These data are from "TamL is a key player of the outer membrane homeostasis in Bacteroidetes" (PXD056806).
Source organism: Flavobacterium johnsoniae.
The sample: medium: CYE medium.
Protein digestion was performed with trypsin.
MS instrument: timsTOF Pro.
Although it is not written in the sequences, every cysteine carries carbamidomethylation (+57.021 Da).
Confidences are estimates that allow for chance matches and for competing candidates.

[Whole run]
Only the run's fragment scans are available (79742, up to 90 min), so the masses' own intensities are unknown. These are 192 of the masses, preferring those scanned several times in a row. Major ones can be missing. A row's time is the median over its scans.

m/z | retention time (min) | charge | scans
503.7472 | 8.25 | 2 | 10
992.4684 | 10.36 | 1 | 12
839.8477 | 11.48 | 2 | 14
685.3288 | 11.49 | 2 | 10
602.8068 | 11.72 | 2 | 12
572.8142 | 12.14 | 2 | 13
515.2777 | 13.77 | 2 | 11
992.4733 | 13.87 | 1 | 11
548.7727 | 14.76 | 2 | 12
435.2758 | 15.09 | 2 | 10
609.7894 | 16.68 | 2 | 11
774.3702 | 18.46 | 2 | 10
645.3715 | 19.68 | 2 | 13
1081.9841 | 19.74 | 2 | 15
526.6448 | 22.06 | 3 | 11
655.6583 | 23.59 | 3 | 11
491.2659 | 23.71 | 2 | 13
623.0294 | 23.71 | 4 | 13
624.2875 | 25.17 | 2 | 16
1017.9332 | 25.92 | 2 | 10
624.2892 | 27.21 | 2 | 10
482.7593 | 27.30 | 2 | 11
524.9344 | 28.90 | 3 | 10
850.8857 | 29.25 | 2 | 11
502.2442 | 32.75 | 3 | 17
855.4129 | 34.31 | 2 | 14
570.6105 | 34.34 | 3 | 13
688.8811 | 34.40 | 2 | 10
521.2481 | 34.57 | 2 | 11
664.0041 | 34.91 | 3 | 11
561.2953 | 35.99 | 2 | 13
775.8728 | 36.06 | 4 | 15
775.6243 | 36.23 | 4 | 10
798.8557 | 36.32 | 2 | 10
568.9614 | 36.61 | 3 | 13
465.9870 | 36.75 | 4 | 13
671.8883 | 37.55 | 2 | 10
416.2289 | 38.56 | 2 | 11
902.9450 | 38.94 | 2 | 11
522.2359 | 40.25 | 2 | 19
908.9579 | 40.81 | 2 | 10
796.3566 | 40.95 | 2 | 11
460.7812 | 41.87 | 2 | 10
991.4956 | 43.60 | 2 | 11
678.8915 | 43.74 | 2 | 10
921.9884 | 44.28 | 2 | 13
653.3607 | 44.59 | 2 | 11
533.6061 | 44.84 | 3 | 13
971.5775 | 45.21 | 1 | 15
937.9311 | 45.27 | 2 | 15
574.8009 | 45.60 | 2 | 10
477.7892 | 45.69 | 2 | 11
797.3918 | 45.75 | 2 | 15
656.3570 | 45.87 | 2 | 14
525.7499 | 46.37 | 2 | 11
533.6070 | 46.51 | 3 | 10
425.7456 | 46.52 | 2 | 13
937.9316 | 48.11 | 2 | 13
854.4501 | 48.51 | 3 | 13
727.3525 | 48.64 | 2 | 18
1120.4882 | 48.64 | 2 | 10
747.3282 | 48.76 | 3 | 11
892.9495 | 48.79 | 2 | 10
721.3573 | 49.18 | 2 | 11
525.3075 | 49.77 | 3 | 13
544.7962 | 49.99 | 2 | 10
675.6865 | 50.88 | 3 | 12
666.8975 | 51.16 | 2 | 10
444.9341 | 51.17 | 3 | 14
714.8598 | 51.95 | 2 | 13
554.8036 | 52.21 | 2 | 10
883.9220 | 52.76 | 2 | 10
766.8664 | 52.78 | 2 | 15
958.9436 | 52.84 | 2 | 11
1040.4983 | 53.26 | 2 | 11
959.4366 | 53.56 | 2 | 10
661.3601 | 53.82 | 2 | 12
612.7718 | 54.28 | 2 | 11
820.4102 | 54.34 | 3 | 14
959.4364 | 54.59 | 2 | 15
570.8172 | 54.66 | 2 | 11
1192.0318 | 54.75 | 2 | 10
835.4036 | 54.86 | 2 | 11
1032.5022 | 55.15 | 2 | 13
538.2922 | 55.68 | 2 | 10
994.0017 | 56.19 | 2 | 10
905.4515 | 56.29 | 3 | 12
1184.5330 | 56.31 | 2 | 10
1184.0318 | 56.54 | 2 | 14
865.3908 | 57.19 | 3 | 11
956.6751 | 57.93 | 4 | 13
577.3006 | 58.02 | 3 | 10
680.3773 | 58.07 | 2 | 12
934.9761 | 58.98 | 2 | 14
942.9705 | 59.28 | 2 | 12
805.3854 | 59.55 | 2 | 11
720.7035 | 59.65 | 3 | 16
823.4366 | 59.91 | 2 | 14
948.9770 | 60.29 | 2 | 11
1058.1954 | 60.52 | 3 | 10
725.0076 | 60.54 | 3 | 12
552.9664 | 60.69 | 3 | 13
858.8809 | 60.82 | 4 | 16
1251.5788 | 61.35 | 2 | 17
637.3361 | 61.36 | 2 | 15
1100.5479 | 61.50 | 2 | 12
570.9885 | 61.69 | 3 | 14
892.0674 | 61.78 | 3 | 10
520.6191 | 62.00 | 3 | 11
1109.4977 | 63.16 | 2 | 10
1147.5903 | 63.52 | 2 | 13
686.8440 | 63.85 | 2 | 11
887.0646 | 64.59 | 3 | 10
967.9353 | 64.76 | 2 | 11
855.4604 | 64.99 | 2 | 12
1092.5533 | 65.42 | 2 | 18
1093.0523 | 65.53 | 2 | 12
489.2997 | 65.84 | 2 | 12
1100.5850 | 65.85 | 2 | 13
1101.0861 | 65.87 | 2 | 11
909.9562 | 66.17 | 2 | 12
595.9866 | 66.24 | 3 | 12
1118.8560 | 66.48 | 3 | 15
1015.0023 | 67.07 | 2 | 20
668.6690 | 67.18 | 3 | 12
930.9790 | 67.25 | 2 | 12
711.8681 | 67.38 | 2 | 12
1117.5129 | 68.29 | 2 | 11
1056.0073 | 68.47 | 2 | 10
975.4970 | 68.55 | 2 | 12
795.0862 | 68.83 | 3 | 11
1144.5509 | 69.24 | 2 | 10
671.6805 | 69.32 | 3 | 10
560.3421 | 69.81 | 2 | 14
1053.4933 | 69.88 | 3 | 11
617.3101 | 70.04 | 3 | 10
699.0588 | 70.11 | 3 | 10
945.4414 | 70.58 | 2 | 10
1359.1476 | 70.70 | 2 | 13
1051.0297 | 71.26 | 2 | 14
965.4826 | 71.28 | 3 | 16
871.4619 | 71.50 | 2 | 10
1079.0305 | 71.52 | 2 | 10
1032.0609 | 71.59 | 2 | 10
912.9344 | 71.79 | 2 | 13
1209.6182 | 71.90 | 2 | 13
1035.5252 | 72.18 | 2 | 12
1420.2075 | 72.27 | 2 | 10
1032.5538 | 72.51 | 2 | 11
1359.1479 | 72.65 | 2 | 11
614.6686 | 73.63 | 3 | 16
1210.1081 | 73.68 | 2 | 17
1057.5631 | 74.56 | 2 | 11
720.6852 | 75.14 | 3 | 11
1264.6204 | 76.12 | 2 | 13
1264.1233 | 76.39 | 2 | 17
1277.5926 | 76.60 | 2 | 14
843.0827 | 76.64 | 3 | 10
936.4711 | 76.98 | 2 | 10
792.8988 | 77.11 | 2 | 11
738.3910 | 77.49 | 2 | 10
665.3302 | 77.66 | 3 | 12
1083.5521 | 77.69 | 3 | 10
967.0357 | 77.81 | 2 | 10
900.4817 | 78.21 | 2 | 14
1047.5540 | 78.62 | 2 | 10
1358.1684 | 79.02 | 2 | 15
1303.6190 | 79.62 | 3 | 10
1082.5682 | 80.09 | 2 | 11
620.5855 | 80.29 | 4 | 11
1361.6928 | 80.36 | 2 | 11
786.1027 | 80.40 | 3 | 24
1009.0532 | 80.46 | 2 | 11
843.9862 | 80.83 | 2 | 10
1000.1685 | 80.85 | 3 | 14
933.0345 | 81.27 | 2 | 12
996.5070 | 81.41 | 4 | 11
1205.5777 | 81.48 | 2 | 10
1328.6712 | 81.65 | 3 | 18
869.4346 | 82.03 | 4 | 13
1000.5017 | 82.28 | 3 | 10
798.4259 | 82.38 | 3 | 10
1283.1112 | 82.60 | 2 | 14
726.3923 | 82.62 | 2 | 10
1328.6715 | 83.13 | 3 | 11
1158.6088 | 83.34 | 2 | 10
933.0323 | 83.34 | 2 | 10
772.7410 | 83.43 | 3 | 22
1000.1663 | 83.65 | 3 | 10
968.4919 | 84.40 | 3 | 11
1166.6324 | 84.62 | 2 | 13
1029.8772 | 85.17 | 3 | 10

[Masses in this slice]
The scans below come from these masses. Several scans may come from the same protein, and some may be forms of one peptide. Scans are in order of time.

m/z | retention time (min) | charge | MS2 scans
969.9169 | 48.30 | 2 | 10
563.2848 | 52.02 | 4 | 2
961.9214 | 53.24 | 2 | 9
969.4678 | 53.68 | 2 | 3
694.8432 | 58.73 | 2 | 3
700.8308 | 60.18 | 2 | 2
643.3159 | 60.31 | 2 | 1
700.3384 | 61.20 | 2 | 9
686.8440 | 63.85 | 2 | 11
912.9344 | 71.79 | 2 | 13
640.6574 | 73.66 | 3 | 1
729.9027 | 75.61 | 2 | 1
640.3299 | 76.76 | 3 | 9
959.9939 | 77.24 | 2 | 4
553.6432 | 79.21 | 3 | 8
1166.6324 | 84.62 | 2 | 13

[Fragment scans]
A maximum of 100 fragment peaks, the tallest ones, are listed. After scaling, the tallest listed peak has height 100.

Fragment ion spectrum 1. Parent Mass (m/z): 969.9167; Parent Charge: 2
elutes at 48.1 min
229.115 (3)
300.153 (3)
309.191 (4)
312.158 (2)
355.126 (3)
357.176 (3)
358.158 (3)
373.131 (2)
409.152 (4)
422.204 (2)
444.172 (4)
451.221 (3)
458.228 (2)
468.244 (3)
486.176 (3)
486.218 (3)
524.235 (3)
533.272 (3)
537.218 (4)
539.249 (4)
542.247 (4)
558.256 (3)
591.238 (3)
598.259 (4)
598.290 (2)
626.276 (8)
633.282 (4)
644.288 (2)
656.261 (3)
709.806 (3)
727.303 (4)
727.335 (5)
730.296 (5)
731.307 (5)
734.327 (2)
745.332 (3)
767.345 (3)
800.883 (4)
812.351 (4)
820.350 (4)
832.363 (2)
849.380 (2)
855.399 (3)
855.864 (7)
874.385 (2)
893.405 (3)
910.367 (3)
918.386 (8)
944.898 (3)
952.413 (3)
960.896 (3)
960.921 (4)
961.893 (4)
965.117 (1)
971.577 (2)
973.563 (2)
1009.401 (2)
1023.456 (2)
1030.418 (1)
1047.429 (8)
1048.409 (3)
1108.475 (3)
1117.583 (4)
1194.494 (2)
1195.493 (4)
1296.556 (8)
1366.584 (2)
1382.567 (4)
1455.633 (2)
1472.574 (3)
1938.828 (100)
Marked peaks:
468.244 → y4
730.296 → y6
918.386 → y8
1047.429 → y9
1194.494 → y10
1382.567 → y12
727.303 → y13++
820.350 → y15++
855.864 → y16++
229.115 → b2
300.153 → b3
357.176 → b4
486.218 → b5
644.288 → b7
745.332 → b8
1108.475 → b11
451.221 → y4-NH3
598.259 → y5-NH3
539.249 → b6-H2O
626.276 → b7-H2O
727.335 → b8-H2O
874.385 → b9-H2O
960.921 → precursor-H2O++
1938.828 → precursor
Proposed peptide: IDAGEASTFESTDM[Oxidation]TGYK
Probability correct: 0.99

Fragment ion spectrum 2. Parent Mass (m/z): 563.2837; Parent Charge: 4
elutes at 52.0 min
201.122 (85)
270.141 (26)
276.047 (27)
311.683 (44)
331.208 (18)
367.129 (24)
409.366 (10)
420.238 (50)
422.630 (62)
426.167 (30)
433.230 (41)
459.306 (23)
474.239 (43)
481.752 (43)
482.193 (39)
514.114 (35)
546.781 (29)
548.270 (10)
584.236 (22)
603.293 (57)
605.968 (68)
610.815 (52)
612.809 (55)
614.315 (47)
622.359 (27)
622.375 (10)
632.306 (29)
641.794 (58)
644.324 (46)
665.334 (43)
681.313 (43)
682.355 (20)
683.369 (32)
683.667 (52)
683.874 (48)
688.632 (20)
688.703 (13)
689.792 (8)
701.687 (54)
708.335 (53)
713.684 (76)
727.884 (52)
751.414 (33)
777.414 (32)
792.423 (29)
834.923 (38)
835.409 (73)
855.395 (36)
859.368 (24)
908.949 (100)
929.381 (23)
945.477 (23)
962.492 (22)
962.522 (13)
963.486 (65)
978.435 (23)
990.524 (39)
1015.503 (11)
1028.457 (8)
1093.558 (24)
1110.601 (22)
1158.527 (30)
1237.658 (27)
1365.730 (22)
Marked peaks:
331.208 → y3
459.306 → y4
622.375 → y5
311.683 → y5++
751.414 → y6
433.230 → y7++
962.492 → y8
481.752 → y8++
1365.730 → y11
683.369 → y11++
777.414 → y13++
834.923 → y14++
605.968 → y15+++
945.477 → y8-NH3
546.781 → y9-NH3++
610.815 → y10-NH3++
426.167 → internal YFD
632.306 → internal PNEYK
683.874 → y11++ 13C
Proposed peptide: LASYFDTSKQFPNEYKGVR
Probability correct: 0.50
Not ruled out: IASYFDTSKQFPNEYKGVR (prob. 0.50)

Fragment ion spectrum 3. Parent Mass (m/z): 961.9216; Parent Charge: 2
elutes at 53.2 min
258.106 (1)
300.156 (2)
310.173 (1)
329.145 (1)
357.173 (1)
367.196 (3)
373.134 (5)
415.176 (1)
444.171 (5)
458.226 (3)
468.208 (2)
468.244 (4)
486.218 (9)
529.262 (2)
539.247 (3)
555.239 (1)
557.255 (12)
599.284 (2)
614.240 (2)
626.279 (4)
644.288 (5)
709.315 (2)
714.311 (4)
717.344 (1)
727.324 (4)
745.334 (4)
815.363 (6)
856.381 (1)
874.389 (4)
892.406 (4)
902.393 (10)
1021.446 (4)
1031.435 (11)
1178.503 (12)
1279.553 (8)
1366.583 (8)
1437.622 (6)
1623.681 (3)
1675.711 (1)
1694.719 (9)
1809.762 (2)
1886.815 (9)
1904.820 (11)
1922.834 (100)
Against scan 1, the neutral mass is about 15.99 Da lighter. Recurring here: scan 1's b3, b4, b5, b7, b8 and y4. Moved by the same mass: scan 1's y6 to 714.311, y8 to 902.393, y9 to 1031.435, y10 to 1178.503, y12 to 1366.583.
Marked peaks:
310.173 → y2
367.196 → y3
468.244 → y4
599.284 → y5
714.311 → y6
815.363 → y7
902.393 → y8
1031.435 → y9
1178.503 → y10
1279.553 → y11
1366.583 → y12
1437.622 → y13
1623.681 → y15
1694.719 → y16
1809.762 → y17
300.156 → b3
357.173 → b4
486.218 → b5
557.255 → b6
644.288 → b7
745.334 → b8
892.406 → b9
1021.446 → b10
468.208 → b5-H2O
539.247 → b6-H2O
626.279 → b7-H2O
727.324 → b8-H2O
874.389 → b9-H2O
458.226 → a5
529.262 → a6
717.344 → a8
1922.834 → precursor
258.106 → internal AGE
329.145 → internal AGEA
373.134 → internal DAGE
Proposed peptide: IDAGEASTFESTDMTGYK
Probability correct: 0.99

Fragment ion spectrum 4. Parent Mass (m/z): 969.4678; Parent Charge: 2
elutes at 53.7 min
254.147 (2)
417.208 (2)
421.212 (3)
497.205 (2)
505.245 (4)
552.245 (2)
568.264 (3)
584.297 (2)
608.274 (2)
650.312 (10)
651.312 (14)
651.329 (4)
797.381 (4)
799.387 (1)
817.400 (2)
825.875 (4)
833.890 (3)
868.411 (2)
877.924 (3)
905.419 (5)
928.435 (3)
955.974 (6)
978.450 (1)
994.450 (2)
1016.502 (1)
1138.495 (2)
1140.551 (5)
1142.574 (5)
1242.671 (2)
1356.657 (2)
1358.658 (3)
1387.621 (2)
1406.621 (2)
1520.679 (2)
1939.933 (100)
Marked peaks:
650.312 → y5
797.381 → y6
833.890 → y13++
421.212 → y3-H2O
254.147 → b3-H2O
417.208 → b4-H2O
Proposed peptide: LASYFDTSKQFPNEYK
Probability correct: 0.45
Not ruled out: IASYFDTSKQFPNEYK (prob. 0.45)

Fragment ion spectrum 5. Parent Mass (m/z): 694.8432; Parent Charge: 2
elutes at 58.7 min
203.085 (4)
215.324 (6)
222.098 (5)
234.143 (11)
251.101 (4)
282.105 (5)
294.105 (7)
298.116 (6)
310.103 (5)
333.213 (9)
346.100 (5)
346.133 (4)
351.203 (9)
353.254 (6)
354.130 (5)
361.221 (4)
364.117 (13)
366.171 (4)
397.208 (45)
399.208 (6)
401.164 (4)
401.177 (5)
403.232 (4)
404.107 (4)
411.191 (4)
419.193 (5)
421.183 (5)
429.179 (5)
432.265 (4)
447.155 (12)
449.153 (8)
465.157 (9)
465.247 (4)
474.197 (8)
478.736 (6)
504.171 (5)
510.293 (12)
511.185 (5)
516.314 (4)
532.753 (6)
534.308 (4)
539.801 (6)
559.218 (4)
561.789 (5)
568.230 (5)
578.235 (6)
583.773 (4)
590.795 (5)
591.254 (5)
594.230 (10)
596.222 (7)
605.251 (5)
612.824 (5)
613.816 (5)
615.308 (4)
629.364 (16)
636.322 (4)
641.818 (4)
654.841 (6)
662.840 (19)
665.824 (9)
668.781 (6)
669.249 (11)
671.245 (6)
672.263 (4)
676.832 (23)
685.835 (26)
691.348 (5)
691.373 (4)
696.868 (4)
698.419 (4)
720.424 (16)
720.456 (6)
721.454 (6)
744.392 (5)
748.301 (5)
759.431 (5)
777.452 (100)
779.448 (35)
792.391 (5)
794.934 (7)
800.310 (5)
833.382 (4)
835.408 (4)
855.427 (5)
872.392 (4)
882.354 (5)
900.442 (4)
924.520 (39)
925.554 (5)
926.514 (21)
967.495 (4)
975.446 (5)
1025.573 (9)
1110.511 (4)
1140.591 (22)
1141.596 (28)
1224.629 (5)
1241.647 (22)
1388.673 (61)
Marked peaks:
234.143 → y2
397.208 → y3
510.293 → y4
720.424 → y6
777.452 → y7
924.520 → y8
1025.573 → y9
1140.591 → y10
1241.647 → y11
364.117 → b3
465.157 → b4
669.249 → b6
759.431 → y7-H2O
561.789 → y10-H2O++
1224.629 → y11-NH3
346.100 → b3-H2O
401.164 → b4-CH4SO
447.155 → b4-H2O
594.230 → b5-H2O
748.301 → b7-H2O
662.840 → precursor-CH4SO++
685.835 → precursor-H2O++
1388.673 → precursor
1141.596 → y10 13C
Proposed peptide: M[Oxidation]TDTFGPIIYSK
Probability correct: 0.99

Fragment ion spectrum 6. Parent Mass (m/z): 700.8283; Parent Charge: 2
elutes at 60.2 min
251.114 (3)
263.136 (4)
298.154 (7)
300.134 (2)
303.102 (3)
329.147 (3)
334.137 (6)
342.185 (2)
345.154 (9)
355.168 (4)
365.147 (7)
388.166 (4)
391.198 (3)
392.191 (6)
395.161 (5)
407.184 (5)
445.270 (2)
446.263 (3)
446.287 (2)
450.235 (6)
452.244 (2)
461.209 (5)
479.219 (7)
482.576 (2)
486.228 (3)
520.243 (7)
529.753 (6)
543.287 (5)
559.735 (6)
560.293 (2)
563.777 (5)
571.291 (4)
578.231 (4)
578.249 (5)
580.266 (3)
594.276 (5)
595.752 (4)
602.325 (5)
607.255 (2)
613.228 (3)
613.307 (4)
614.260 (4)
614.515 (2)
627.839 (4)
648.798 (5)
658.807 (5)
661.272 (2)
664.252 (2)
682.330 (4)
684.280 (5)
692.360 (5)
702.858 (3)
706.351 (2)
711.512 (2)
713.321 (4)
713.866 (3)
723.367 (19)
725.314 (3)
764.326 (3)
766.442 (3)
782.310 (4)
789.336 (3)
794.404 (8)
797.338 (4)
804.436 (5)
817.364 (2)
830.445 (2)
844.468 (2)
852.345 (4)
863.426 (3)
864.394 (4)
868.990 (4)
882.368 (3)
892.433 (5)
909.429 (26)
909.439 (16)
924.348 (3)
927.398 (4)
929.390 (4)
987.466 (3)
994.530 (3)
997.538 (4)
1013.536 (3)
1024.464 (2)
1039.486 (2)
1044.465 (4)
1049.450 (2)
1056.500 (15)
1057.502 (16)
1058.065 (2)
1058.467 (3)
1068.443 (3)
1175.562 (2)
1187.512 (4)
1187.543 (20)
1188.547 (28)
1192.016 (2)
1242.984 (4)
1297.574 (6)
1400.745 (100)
Marked peaks:
445.270 → y4
723.367 → y6
794.404 → y7
909.429 → y8
1056.500 → y9
1187.543 → y10
594.276 → y10++
345.154 → b3
607.255 → b5
543.287 → y5-NH3
706.351 → y6-NH3
1039.486 → y9-NH3
520.243 → y9-NH3++
661.272 → b6-NH3
334.137 → internal FN[Deamidated]A
1057.502 → y9 13C
1188.547 → y10 13C
Proposed peptide: NVMFN[Deamidated]AYDIANK
Probability correct: 0.99

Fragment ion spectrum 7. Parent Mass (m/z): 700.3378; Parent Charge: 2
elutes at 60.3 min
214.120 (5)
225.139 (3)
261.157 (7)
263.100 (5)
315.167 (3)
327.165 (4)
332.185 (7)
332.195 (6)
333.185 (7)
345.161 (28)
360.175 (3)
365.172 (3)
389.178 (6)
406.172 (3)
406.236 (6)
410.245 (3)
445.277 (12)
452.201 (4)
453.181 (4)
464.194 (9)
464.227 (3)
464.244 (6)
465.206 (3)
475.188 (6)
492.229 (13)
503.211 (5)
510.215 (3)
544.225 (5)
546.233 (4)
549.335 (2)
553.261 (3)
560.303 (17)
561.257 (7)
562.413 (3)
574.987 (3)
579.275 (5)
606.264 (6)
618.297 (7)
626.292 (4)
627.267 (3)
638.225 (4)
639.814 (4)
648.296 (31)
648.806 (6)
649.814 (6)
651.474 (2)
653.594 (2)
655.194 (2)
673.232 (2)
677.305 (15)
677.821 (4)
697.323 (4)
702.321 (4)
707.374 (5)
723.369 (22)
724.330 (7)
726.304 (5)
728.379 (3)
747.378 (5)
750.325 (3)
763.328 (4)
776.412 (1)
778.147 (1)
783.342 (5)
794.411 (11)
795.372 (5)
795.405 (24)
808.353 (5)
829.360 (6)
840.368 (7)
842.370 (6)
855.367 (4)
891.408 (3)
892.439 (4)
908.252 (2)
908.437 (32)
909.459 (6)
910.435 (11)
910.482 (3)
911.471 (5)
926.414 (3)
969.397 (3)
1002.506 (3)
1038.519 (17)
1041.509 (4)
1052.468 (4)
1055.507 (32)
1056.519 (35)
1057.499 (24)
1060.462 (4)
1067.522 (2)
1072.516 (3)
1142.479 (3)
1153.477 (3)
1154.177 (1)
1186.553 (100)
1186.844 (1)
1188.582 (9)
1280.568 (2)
Against scan 6, the neutral mass is about 0.98 Da lighter. Recurring here: that scan's b3, y4, y6 and y7. Shifted by that mass: that scan's b5 to 606.264, y8 to 908.437, y9 to 1055.507, y10 to 1186.553.
Marked peaks:
261.157 → y2
332.195 → y3
445.277 → y4
560.303 → y5
723.369 → y6
794.411 → y7
908.437 → y8
1055.507 → y9
1186.553 → y10
214.120 → b2
345.161 → b3
492.229 → b4
606.264 → b5
677.305 → b6
840.368 → b7
315.167 → y3-NH3
891.408 → y8-NH3
464.194 → internal MFNA
1056.519 → y9 13C
Proposed peptide: NVMFNAYDIANK
Probability correct: 0.99

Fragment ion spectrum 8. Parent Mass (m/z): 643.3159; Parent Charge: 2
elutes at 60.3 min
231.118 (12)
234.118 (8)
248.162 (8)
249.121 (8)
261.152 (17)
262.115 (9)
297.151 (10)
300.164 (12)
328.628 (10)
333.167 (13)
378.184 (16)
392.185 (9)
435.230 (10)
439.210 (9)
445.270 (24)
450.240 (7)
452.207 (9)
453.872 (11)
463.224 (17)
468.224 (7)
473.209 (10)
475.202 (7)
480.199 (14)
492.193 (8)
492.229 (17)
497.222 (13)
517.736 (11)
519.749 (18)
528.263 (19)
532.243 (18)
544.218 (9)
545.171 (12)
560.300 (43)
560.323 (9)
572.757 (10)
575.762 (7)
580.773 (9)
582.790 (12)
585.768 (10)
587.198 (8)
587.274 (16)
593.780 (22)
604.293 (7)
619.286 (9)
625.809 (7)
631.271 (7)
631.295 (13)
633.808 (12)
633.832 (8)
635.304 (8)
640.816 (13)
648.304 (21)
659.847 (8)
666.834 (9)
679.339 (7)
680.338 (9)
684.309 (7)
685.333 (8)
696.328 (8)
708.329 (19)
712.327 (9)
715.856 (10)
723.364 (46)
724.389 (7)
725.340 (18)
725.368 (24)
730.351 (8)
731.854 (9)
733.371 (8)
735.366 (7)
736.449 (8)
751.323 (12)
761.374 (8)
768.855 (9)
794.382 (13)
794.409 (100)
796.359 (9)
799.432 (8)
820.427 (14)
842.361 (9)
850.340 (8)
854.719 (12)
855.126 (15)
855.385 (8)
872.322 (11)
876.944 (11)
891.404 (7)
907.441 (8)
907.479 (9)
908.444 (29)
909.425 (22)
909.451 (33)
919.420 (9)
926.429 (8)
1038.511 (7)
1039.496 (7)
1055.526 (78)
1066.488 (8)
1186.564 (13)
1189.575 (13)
Against scan 7, this peptide measures about 114.04 Da lighter. Shared peaks include scan 7's y2, y4, y5, y6, y7, y8, y9 and y10. Moved by the same mass: scan 7's b3 to 231.118 (b2 here), b4 to 378.184 (b3 here), b5 to 492.229 (b4 here).
Marked peaks:
261.152 → y2
445.270 → y4
560.300 → y5
723.364 → y6
794.409 → y7
908.444 → y8
1055.526 → y9
528.263 → y9++
1186.564 → y10
593.780 → y10++
231.118 → b2
378.184 → b3
492.229 → b4
891.404 → y8-NH3
519.749 → y9-NH3++
475.202 → b4-NH3
708.329 → b6-H2O
909.451 → y8 13C
Proposed peptide: VMFNAYDIANK
Probability correct: 0.99

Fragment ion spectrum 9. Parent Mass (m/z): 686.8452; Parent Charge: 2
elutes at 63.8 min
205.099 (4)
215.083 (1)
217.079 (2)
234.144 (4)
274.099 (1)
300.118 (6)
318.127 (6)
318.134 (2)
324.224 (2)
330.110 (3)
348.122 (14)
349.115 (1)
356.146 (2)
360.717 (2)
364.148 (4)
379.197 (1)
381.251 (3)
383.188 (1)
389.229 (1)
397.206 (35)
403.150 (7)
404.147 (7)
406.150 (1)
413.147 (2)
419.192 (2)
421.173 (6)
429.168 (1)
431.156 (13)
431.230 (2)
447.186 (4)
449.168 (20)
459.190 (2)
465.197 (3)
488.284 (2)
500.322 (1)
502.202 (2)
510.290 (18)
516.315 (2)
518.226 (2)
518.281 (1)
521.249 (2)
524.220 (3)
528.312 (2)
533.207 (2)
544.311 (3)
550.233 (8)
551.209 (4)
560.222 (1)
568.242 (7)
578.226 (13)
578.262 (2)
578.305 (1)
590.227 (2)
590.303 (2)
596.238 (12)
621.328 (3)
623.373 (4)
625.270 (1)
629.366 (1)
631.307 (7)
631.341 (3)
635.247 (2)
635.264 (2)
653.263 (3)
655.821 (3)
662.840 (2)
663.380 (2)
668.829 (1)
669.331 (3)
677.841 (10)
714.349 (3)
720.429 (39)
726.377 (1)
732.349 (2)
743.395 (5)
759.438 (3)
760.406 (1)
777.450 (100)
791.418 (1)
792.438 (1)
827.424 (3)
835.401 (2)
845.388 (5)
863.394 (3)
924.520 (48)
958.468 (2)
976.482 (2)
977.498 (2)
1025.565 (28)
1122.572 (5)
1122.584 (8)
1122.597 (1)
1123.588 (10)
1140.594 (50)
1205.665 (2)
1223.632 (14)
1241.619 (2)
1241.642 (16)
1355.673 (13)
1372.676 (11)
Against scan 5, the neutral mass is about 16.00 Da lighter. Shared peaks include that scan's y3, y4, y6, y7, y8, y9, y10 and y11. Moved by the same mass: scan 5's b3 to 348.122, b4 to 449.168, b6 to 653.263.
Marked peaks:
234.144 → y2
397.206 → y3
510.290 → y4
623.373 → y5
720.429 → y6
360.717 → y6++
777.450 → y7
389.229 → y7++
924.520 → y8
1025.565 → y9
1140.594 → y10
1241.642 → y11
621.328 → y11++
348.122 → b3
449.168 → b4
596.238 → b5
653.263 → b6
863.394 → b8
976.482 → b9
379.197 → y3-H2O
759.438 → y7-H2O
1122.584 → y10-H2O
1223.632 → y11-H2O
215.083 → b2-H2O
330.110 → b3-H2O
431.156 → b4-H2O
578.226 → b5-H2O
635.247 → b6-H2O
845.388 → b8-H2O
958.468 → b9-H2O
205.099 → a2
421.173 → a4
568.242 → a5
835.401 → a8
677.841 → precursor-H2O++
1372.676 → precursor
300.118 → internal TDT-H2O
318.127 → internal TDT
364.148 → internal DTF
381.251 → internal GPII
465.197 → internal TDTF
1123.588 → y10-H2O 13C
Proposed peptide: MTDTFGPIIYSK
Probability correct: 0.99

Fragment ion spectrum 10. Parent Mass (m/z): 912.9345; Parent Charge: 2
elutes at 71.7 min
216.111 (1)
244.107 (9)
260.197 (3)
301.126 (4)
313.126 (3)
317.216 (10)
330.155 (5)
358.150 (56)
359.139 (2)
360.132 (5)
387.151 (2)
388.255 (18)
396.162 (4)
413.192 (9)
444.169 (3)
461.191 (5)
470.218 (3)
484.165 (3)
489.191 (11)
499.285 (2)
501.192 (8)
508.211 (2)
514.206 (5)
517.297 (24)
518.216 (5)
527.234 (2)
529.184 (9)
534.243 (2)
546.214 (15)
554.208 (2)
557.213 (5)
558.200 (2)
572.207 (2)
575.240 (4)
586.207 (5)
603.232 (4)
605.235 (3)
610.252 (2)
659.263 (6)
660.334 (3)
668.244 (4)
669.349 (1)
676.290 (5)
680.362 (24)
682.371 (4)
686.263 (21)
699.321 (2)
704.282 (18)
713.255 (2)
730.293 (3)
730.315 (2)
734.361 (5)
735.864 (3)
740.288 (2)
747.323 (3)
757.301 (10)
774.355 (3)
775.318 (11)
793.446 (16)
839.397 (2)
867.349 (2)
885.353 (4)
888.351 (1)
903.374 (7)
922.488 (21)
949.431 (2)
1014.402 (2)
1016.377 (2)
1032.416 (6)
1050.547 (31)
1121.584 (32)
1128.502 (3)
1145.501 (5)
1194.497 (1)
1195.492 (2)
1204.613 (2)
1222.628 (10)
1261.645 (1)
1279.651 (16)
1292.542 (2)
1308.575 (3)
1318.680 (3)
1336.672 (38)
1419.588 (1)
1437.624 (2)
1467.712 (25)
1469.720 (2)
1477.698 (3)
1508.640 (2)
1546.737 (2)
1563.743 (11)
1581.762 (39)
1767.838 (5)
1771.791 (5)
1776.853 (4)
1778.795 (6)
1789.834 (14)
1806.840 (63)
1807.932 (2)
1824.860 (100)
Marked peaks:
260.197 → y2
317.216 → y3
388.255 → y4
517.297 → y5
680.362 → y6
793.446 → y7
922.488 → y8
1050.547 → y9
1121.584 → y10
1222.628 → y11
1279.651 → y12
1336.672 → y13
1467.712 → y14
734.361 → y14++
1581.762 → y15
1767.838 → y16
244.107 → b2
358.150 → b3
489.191 → b4
546.214 → b5
603.232 → b6
704.282 → b7
775.318 → b8
903.374 → b9
1032.416 → b10
1145.501 → b11
1308.575 → b12
1437.624 → b13
1508.640 → b14
499.285 → y5-H2O
1204.613 → y11-H2O
1261.645 → y12-H2O
660.334 → y13-NH3++
1563.743 → y15-H2O
529.184 → b5-NH3
586.207 → b6-NH3
686.263 → b7-H2O
757.301 → b8-H2O
1014.402 → b10-H2O
1419.588 → b13-H2O
216.111 → a2
330.155 → a3
518.216 → a5
575.240 → a6
676.290 → a7
747.323 → a8
1824.860 → precursor
360.132 → internal NMGG
Proposed peptide: GWNMGGTAQELYEAGIK
Probability correct: 0.99

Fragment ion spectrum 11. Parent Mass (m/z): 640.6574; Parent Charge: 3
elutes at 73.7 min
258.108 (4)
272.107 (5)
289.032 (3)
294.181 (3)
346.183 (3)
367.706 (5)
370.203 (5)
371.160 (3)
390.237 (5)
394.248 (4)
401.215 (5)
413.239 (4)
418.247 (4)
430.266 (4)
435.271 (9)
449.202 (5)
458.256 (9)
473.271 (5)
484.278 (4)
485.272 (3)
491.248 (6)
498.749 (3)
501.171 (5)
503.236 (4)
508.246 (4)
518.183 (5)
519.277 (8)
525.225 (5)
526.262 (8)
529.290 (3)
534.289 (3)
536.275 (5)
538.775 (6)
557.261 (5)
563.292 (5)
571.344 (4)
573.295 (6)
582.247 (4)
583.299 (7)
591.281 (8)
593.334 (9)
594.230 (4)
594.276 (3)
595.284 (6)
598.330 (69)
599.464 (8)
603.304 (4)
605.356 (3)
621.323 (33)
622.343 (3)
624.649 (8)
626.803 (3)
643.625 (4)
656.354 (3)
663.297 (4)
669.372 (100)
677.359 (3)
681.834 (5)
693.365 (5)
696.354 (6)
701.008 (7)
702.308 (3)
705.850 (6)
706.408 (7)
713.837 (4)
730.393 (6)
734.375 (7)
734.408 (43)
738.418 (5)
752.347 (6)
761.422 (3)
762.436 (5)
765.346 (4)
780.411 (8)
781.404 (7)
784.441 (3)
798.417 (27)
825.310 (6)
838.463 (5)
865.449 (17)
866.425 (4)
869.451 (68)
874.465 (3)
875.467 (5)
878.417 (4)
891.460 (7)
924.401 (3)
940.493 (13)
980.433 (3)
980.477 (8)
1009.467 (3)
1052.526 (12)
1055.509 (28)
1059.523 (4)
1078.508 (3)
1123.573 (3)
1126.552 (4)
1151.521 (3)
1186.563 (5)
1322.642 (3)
Marked peaks:
435.271 → y3
598.330 → y4
669.372 → y5
798.417 → y6
869.451 → y7
940.493 → y8
1055.509 → y9
1186.563 → y10
458.256 → b4
621.323 → b5
734.408 → b6
367.706 → b6++
865.449 → b7
980.477 → b8
526.262 → b9++
1322.642 → b12
418.247 → y3-NH3
780.411 → y6-H2O
603.304 → b5-H2O
430.266 → a4
593.334 → a5
258.108 → internal N[Deamidated]AA
390.237 → internal IYL
519.277 → internal EIYL
534.289 → internal KEIY
Proposed peptide: SKEIYLMN[Deamidated]AAEAYFLR
Probability correct: 0.99

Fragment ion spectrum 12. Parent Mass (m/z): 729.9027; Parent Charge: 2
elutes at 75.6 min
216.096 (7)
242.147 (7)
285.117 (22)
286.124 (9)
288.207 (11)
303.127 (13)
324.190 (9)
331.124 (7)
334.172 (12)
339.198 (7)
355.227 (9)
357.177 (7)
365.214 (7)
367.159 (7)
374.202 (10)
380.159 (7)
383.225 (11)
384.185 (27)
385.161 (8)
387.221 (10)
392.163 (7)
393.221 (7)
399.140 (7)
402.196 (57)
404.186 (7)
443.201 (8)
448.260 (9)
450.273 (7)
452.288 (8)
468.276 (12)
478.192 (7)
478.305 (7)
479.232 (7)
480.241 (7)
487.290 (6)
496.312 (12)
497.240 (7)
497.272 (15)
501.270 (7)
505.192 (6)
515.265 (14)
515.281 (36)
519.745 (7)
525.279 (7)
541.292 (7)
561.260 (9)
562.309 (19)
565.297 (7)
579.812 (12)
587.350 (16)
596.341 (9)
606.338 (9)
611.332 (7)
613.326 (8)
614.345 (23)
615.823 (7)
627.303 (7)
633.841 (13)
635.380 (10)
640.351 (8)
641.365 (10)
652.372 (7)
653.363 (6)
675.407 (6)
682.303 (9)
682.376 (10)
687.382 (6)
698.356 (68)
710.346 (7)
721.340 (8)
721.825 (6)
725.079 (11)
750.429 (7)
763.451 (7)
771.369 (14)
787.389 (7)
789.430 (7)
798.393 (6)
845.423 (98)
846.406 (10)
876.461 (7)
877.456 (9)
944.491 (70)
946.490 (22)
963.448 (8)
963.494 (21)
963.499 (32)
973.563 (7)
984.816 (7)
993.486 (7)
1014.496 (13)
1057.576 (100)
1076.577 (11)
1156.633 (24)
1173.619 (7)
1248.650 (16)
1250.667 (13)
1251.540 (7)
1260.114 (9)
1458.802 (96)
Marked peaks:
288.207 → y2
789.430 → y6
876.461 → y7
963.494 → y8
1076.577 → y9
1248.650 → y11
383.225 → b4
496.312 → b5
615.823 → y11-H2O++
365.214 → b4-H2O
478.305 → b5-H2O
652.372 → b7-H2O
1458.802 → precursor
Proposed peptide: PIATISSSWLDIR
Probability correct: 0.85
Not ruled out: another sequence or form (prob. 0.15)

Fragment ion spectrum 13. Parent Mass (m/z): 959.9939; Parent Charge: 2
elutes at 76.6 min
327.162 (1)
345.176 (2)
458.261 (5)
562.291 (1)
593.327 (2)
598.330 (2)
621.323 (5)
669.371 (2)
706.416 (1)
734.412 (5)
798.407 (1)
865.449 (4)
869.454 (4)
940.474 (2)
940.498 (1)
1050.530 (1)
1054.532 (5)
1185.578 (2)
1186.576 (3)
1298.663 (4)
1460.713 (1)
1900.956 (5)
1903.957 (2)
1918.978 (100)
Compared with scan 11, this peptide measures about 0.98 Da lighter. Recurring here: scan 11's b5, b6, b7, y4, y5, y6, y7 and y8. Shifted by that mass: that scan's y9 to 1054.532, y10 to 1185.578.
Marked peaks:
598.330 → y4
669.371 → y5
798.407 → y6
869.454 → y7
940.498 → y8
1054.532 → y9
1185.578 → y10
1298.663 → y11
345.176 → b3
458.261 → b4
621.323 → b5
734.412 → b6
865.449 → b7
1050.530 → b9
327.162 → b3-H2O
593.327 → a5
706.416 → a6
1918.978 → precursor
1186.576 → y10 13C
Proposed peptide: SKEIYLMNAAEAYFLR
Probability correct: 0.99

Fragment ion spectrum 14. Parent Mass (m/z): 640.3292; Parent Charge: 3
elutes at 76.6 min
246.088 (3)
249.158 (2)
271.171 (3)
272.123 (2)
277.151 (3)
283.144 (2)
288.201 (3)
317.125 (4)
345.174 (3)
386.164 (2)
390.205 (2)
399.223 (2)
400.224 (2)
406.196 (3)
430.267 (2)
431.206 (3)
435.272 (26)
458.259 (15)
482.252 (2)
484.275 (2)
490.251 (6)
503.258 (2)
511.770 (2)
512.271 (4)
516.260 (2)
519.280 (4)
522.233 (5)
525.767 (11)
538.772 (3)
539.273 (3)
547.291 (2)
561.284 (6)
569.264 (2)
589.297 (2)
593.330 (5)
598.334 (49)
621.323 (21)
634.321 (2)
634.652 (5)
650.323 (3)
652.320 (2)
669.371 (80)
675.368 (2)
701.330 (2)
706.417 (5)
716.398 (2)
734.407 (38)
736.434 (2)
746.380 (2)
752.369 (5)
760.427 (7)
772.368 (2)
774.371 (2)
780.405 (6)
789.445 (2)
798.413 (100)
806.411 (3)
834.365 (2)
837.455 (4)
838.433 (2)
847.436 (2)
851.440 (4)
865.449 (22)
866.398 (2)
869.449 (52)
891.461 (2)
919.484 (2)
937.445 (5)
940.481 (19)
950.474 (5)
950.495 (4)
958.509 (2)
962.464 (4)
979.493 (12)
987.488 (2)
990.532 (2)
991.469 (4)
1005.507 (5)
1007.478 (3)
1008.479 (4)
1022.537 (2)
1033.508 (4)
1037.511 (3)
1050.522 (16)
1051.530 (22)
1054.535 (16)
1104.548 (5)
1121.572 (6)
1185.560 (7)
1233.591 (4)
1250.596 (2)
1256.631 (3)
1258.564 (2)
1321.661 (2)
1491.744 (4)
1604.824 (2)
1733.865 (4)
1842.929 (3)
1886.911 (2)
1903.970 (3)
The same neutral mass as scan 13, at another charge and at about the same time. The peaks in common include that scan's b9, y4, y5, y6, y7, y8, y9 and y10.
Marked peaks:
288.201 → y2
435.272 → y3
598.334 → y4
669.371 → y5
798.413 → y6
869.449 → y7
940.481 → y8
1054.535 → y9
1185.560 → y10
345.174 → b3
458.259 → b4
621.323 → b5
734.407 → b6
865.449 → b7
979.493 → b8
490.251 → b8++
1050.522 → b9
525.767 → b9++
1121.572 → b10
561.284 → b10++
1250.596 → b11
1321.661 → b12
271.171 → y2-NH3
780.405 → y6-H2O
851.440 → y7-H2O
1037.511 → y9-NH3
716.398 → b6-H2O
847.436 → b7-H2O
962.464 → b8-NH3
1033.508 → b9-NH3
1104.548 → b10-NH3
1233.591 → b11-NH3
652.320 → b12-H2O++
430.267 → a4
593.330 → a5
837.455 → a7
1022.537 → a9
634.321 → precursor-H2O+++
634.652 → precursor-NH3+++
246.088 → internal MN
272.123 → internal AAE
317.125 → internal MNA
386.164 → internal NAAE
406.196 → internal EIY
519.280 → internal EIYL
Proposed peptide: SKEIYLMNAAEAYFLR
Probability correct: 0.99

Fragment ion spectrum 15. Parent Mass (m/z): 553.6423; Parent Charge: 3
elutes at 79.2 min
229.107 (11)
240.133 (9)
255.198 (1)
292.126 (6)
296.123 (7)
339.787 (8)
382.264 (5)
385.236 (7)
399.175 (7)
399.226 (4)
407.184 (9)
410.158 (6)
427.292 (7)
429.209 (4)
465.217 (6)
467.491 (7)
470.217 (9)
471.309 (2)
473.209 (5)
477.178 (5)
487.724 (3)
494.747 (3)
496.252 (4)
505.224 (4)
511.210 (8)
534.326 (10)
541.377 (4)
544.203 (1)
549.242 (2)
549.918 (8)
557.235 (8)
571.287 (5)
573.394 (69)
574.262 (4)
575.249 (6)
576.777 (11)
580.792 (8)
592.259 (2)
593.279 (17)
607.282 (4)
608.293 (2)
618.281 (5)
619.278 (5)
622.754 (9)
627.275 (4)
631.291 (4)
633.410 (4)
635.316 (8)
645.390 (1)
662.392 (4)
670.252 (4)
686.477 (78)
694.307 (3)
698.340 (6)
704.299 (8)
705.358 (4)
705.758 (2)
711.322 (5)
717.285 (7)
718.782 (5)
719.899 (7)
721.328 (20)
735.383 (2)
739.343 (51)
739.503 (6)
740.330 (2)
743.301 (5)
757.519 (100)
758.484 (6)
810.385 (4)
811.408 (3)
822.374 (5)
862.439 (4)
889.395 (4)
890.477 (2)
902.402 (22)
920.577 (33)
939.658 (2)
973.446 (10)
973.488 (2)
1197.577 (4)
Marked peaks:
573.394 → y5
686.477 → y6
757.519 → y7
920.577 → y8
534.326 → y9++
739.343 → b6
902.402 → b7
973.446 → b8
739.503 → y7-H2O
574.262 → b5-H2O
575.249 → b5-NH3
721.328 → b6-H2O
635.316 → b11-NH3++
427.292 → internal LSLI
Proposed peptide: GKYDQFYALSLILK
Probability correct: 0.90

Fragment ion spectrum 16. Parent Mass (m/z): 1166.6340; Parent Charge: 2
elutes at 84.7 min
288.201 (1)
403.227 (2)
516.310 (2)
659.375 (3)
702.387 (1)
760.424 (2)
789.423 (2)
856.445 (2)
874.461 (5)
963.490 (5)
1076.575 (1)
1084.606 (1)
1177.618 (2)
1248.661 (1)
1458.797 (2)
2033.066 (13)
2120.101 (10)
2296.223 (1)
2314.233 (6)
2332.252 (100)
Against scan 12, this peptide measures about 873.46 Da heavier. The peaks in common include that scan's y2, y6, y8, y9 and y11.
Marked peaks:
288.201 → y2
403.227 → y3
516.310 → y4
702.387 → y5
789.423 → y6
963.490 → y8
1076.575 → y9
1177.618 → y10
1248.661 → y11
1458.797 → y13
2033.066 → y18
2120.101 → y19
659.375 → b6
760.424 → b7
874.461 → b8
1084.606 → b10
856.445 → b8-H2O
2332.252 → precursor
Proposed peptide: IVSPVYTNPIATISSSWLDIR
Probability correct: 0.99

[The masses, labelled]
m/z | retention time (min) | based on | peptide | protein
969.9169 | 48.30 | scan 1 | IDAGEASTFESTDM[Oxidation]TGYK | RagB/SusD domain protein (A5FB66)
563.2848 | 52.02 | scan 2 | LASYFDTSKQFPNEYKGVR (I or L uncertain) | RagB/SusD domain protein (A5FB66)
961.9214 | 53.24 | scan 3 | IDAGEASTFESTDMTGYK | RagB/SusD domain protein (A5FB66)
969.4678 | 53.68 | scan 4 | LASYFDTSKQFPNEYK (I or L uncertain) | RagB/SusD domain protein (A5FB66)
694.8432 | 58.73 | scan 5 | M[Oxidation]TDTFGPIIYSK | RagB/SusD domain protein (A5FB66)
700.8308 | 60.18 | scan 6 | NVMFN[Deamidated]AYDIANK | RagB/SusD domain protein (A5FB66)
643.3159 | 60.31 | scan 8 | VMFNAYDIANK | RagB/SusD domain protein (A5FB66)
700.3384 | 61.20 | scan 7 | NVMFNAYDIANK | RagB/SusD domain protein (A5FB66)
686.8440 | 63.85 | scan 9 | MTDTFGPIIYSK | RagB/SusD domain protein (A5FB66)
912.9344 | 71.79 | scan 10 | GWNMGGTAQELYEAGIK | RagB/SusD domain protein (A5FB66)
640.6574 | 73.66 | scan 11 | SKEIYLMN[Deamidated]AAEAYFLR | RagB/SusD domain protein (A5FB66)
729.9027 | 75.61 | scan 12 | PIATISSSWLDIR | RagB/SusD domain protein (A5FB66)
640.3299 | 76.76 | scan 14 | SKEIYLMNAAEAYFLR | RagB/SusD domain protein (A5FB66)
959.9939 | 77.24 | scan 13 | SKEIYLMNAAEAYFLR | RagB/SusD domain protein (A5FB66)
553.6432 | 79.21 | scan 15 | GKYDQFYALSLILK | RagB/SusD domain protein (A5FB66)
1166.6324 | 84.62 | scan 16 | IVSPVYTNPIATISSSWLDIR | RagB/SusD domain protein (A5FB66)

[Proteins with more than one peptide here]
- Scans 1, 2, 3, 4, 5, 6, 7, 8, 9, 10, 11, 12, 13, 14, 15 and 16: 11 peptides of RagB/SusD domain protein (Fjoh_4558, A5FB66). These scans cover residues 114-125, 128-141, 148-159, 194-211, 264-284, 301-319, 342-357 and 364-380 of its 526 residues.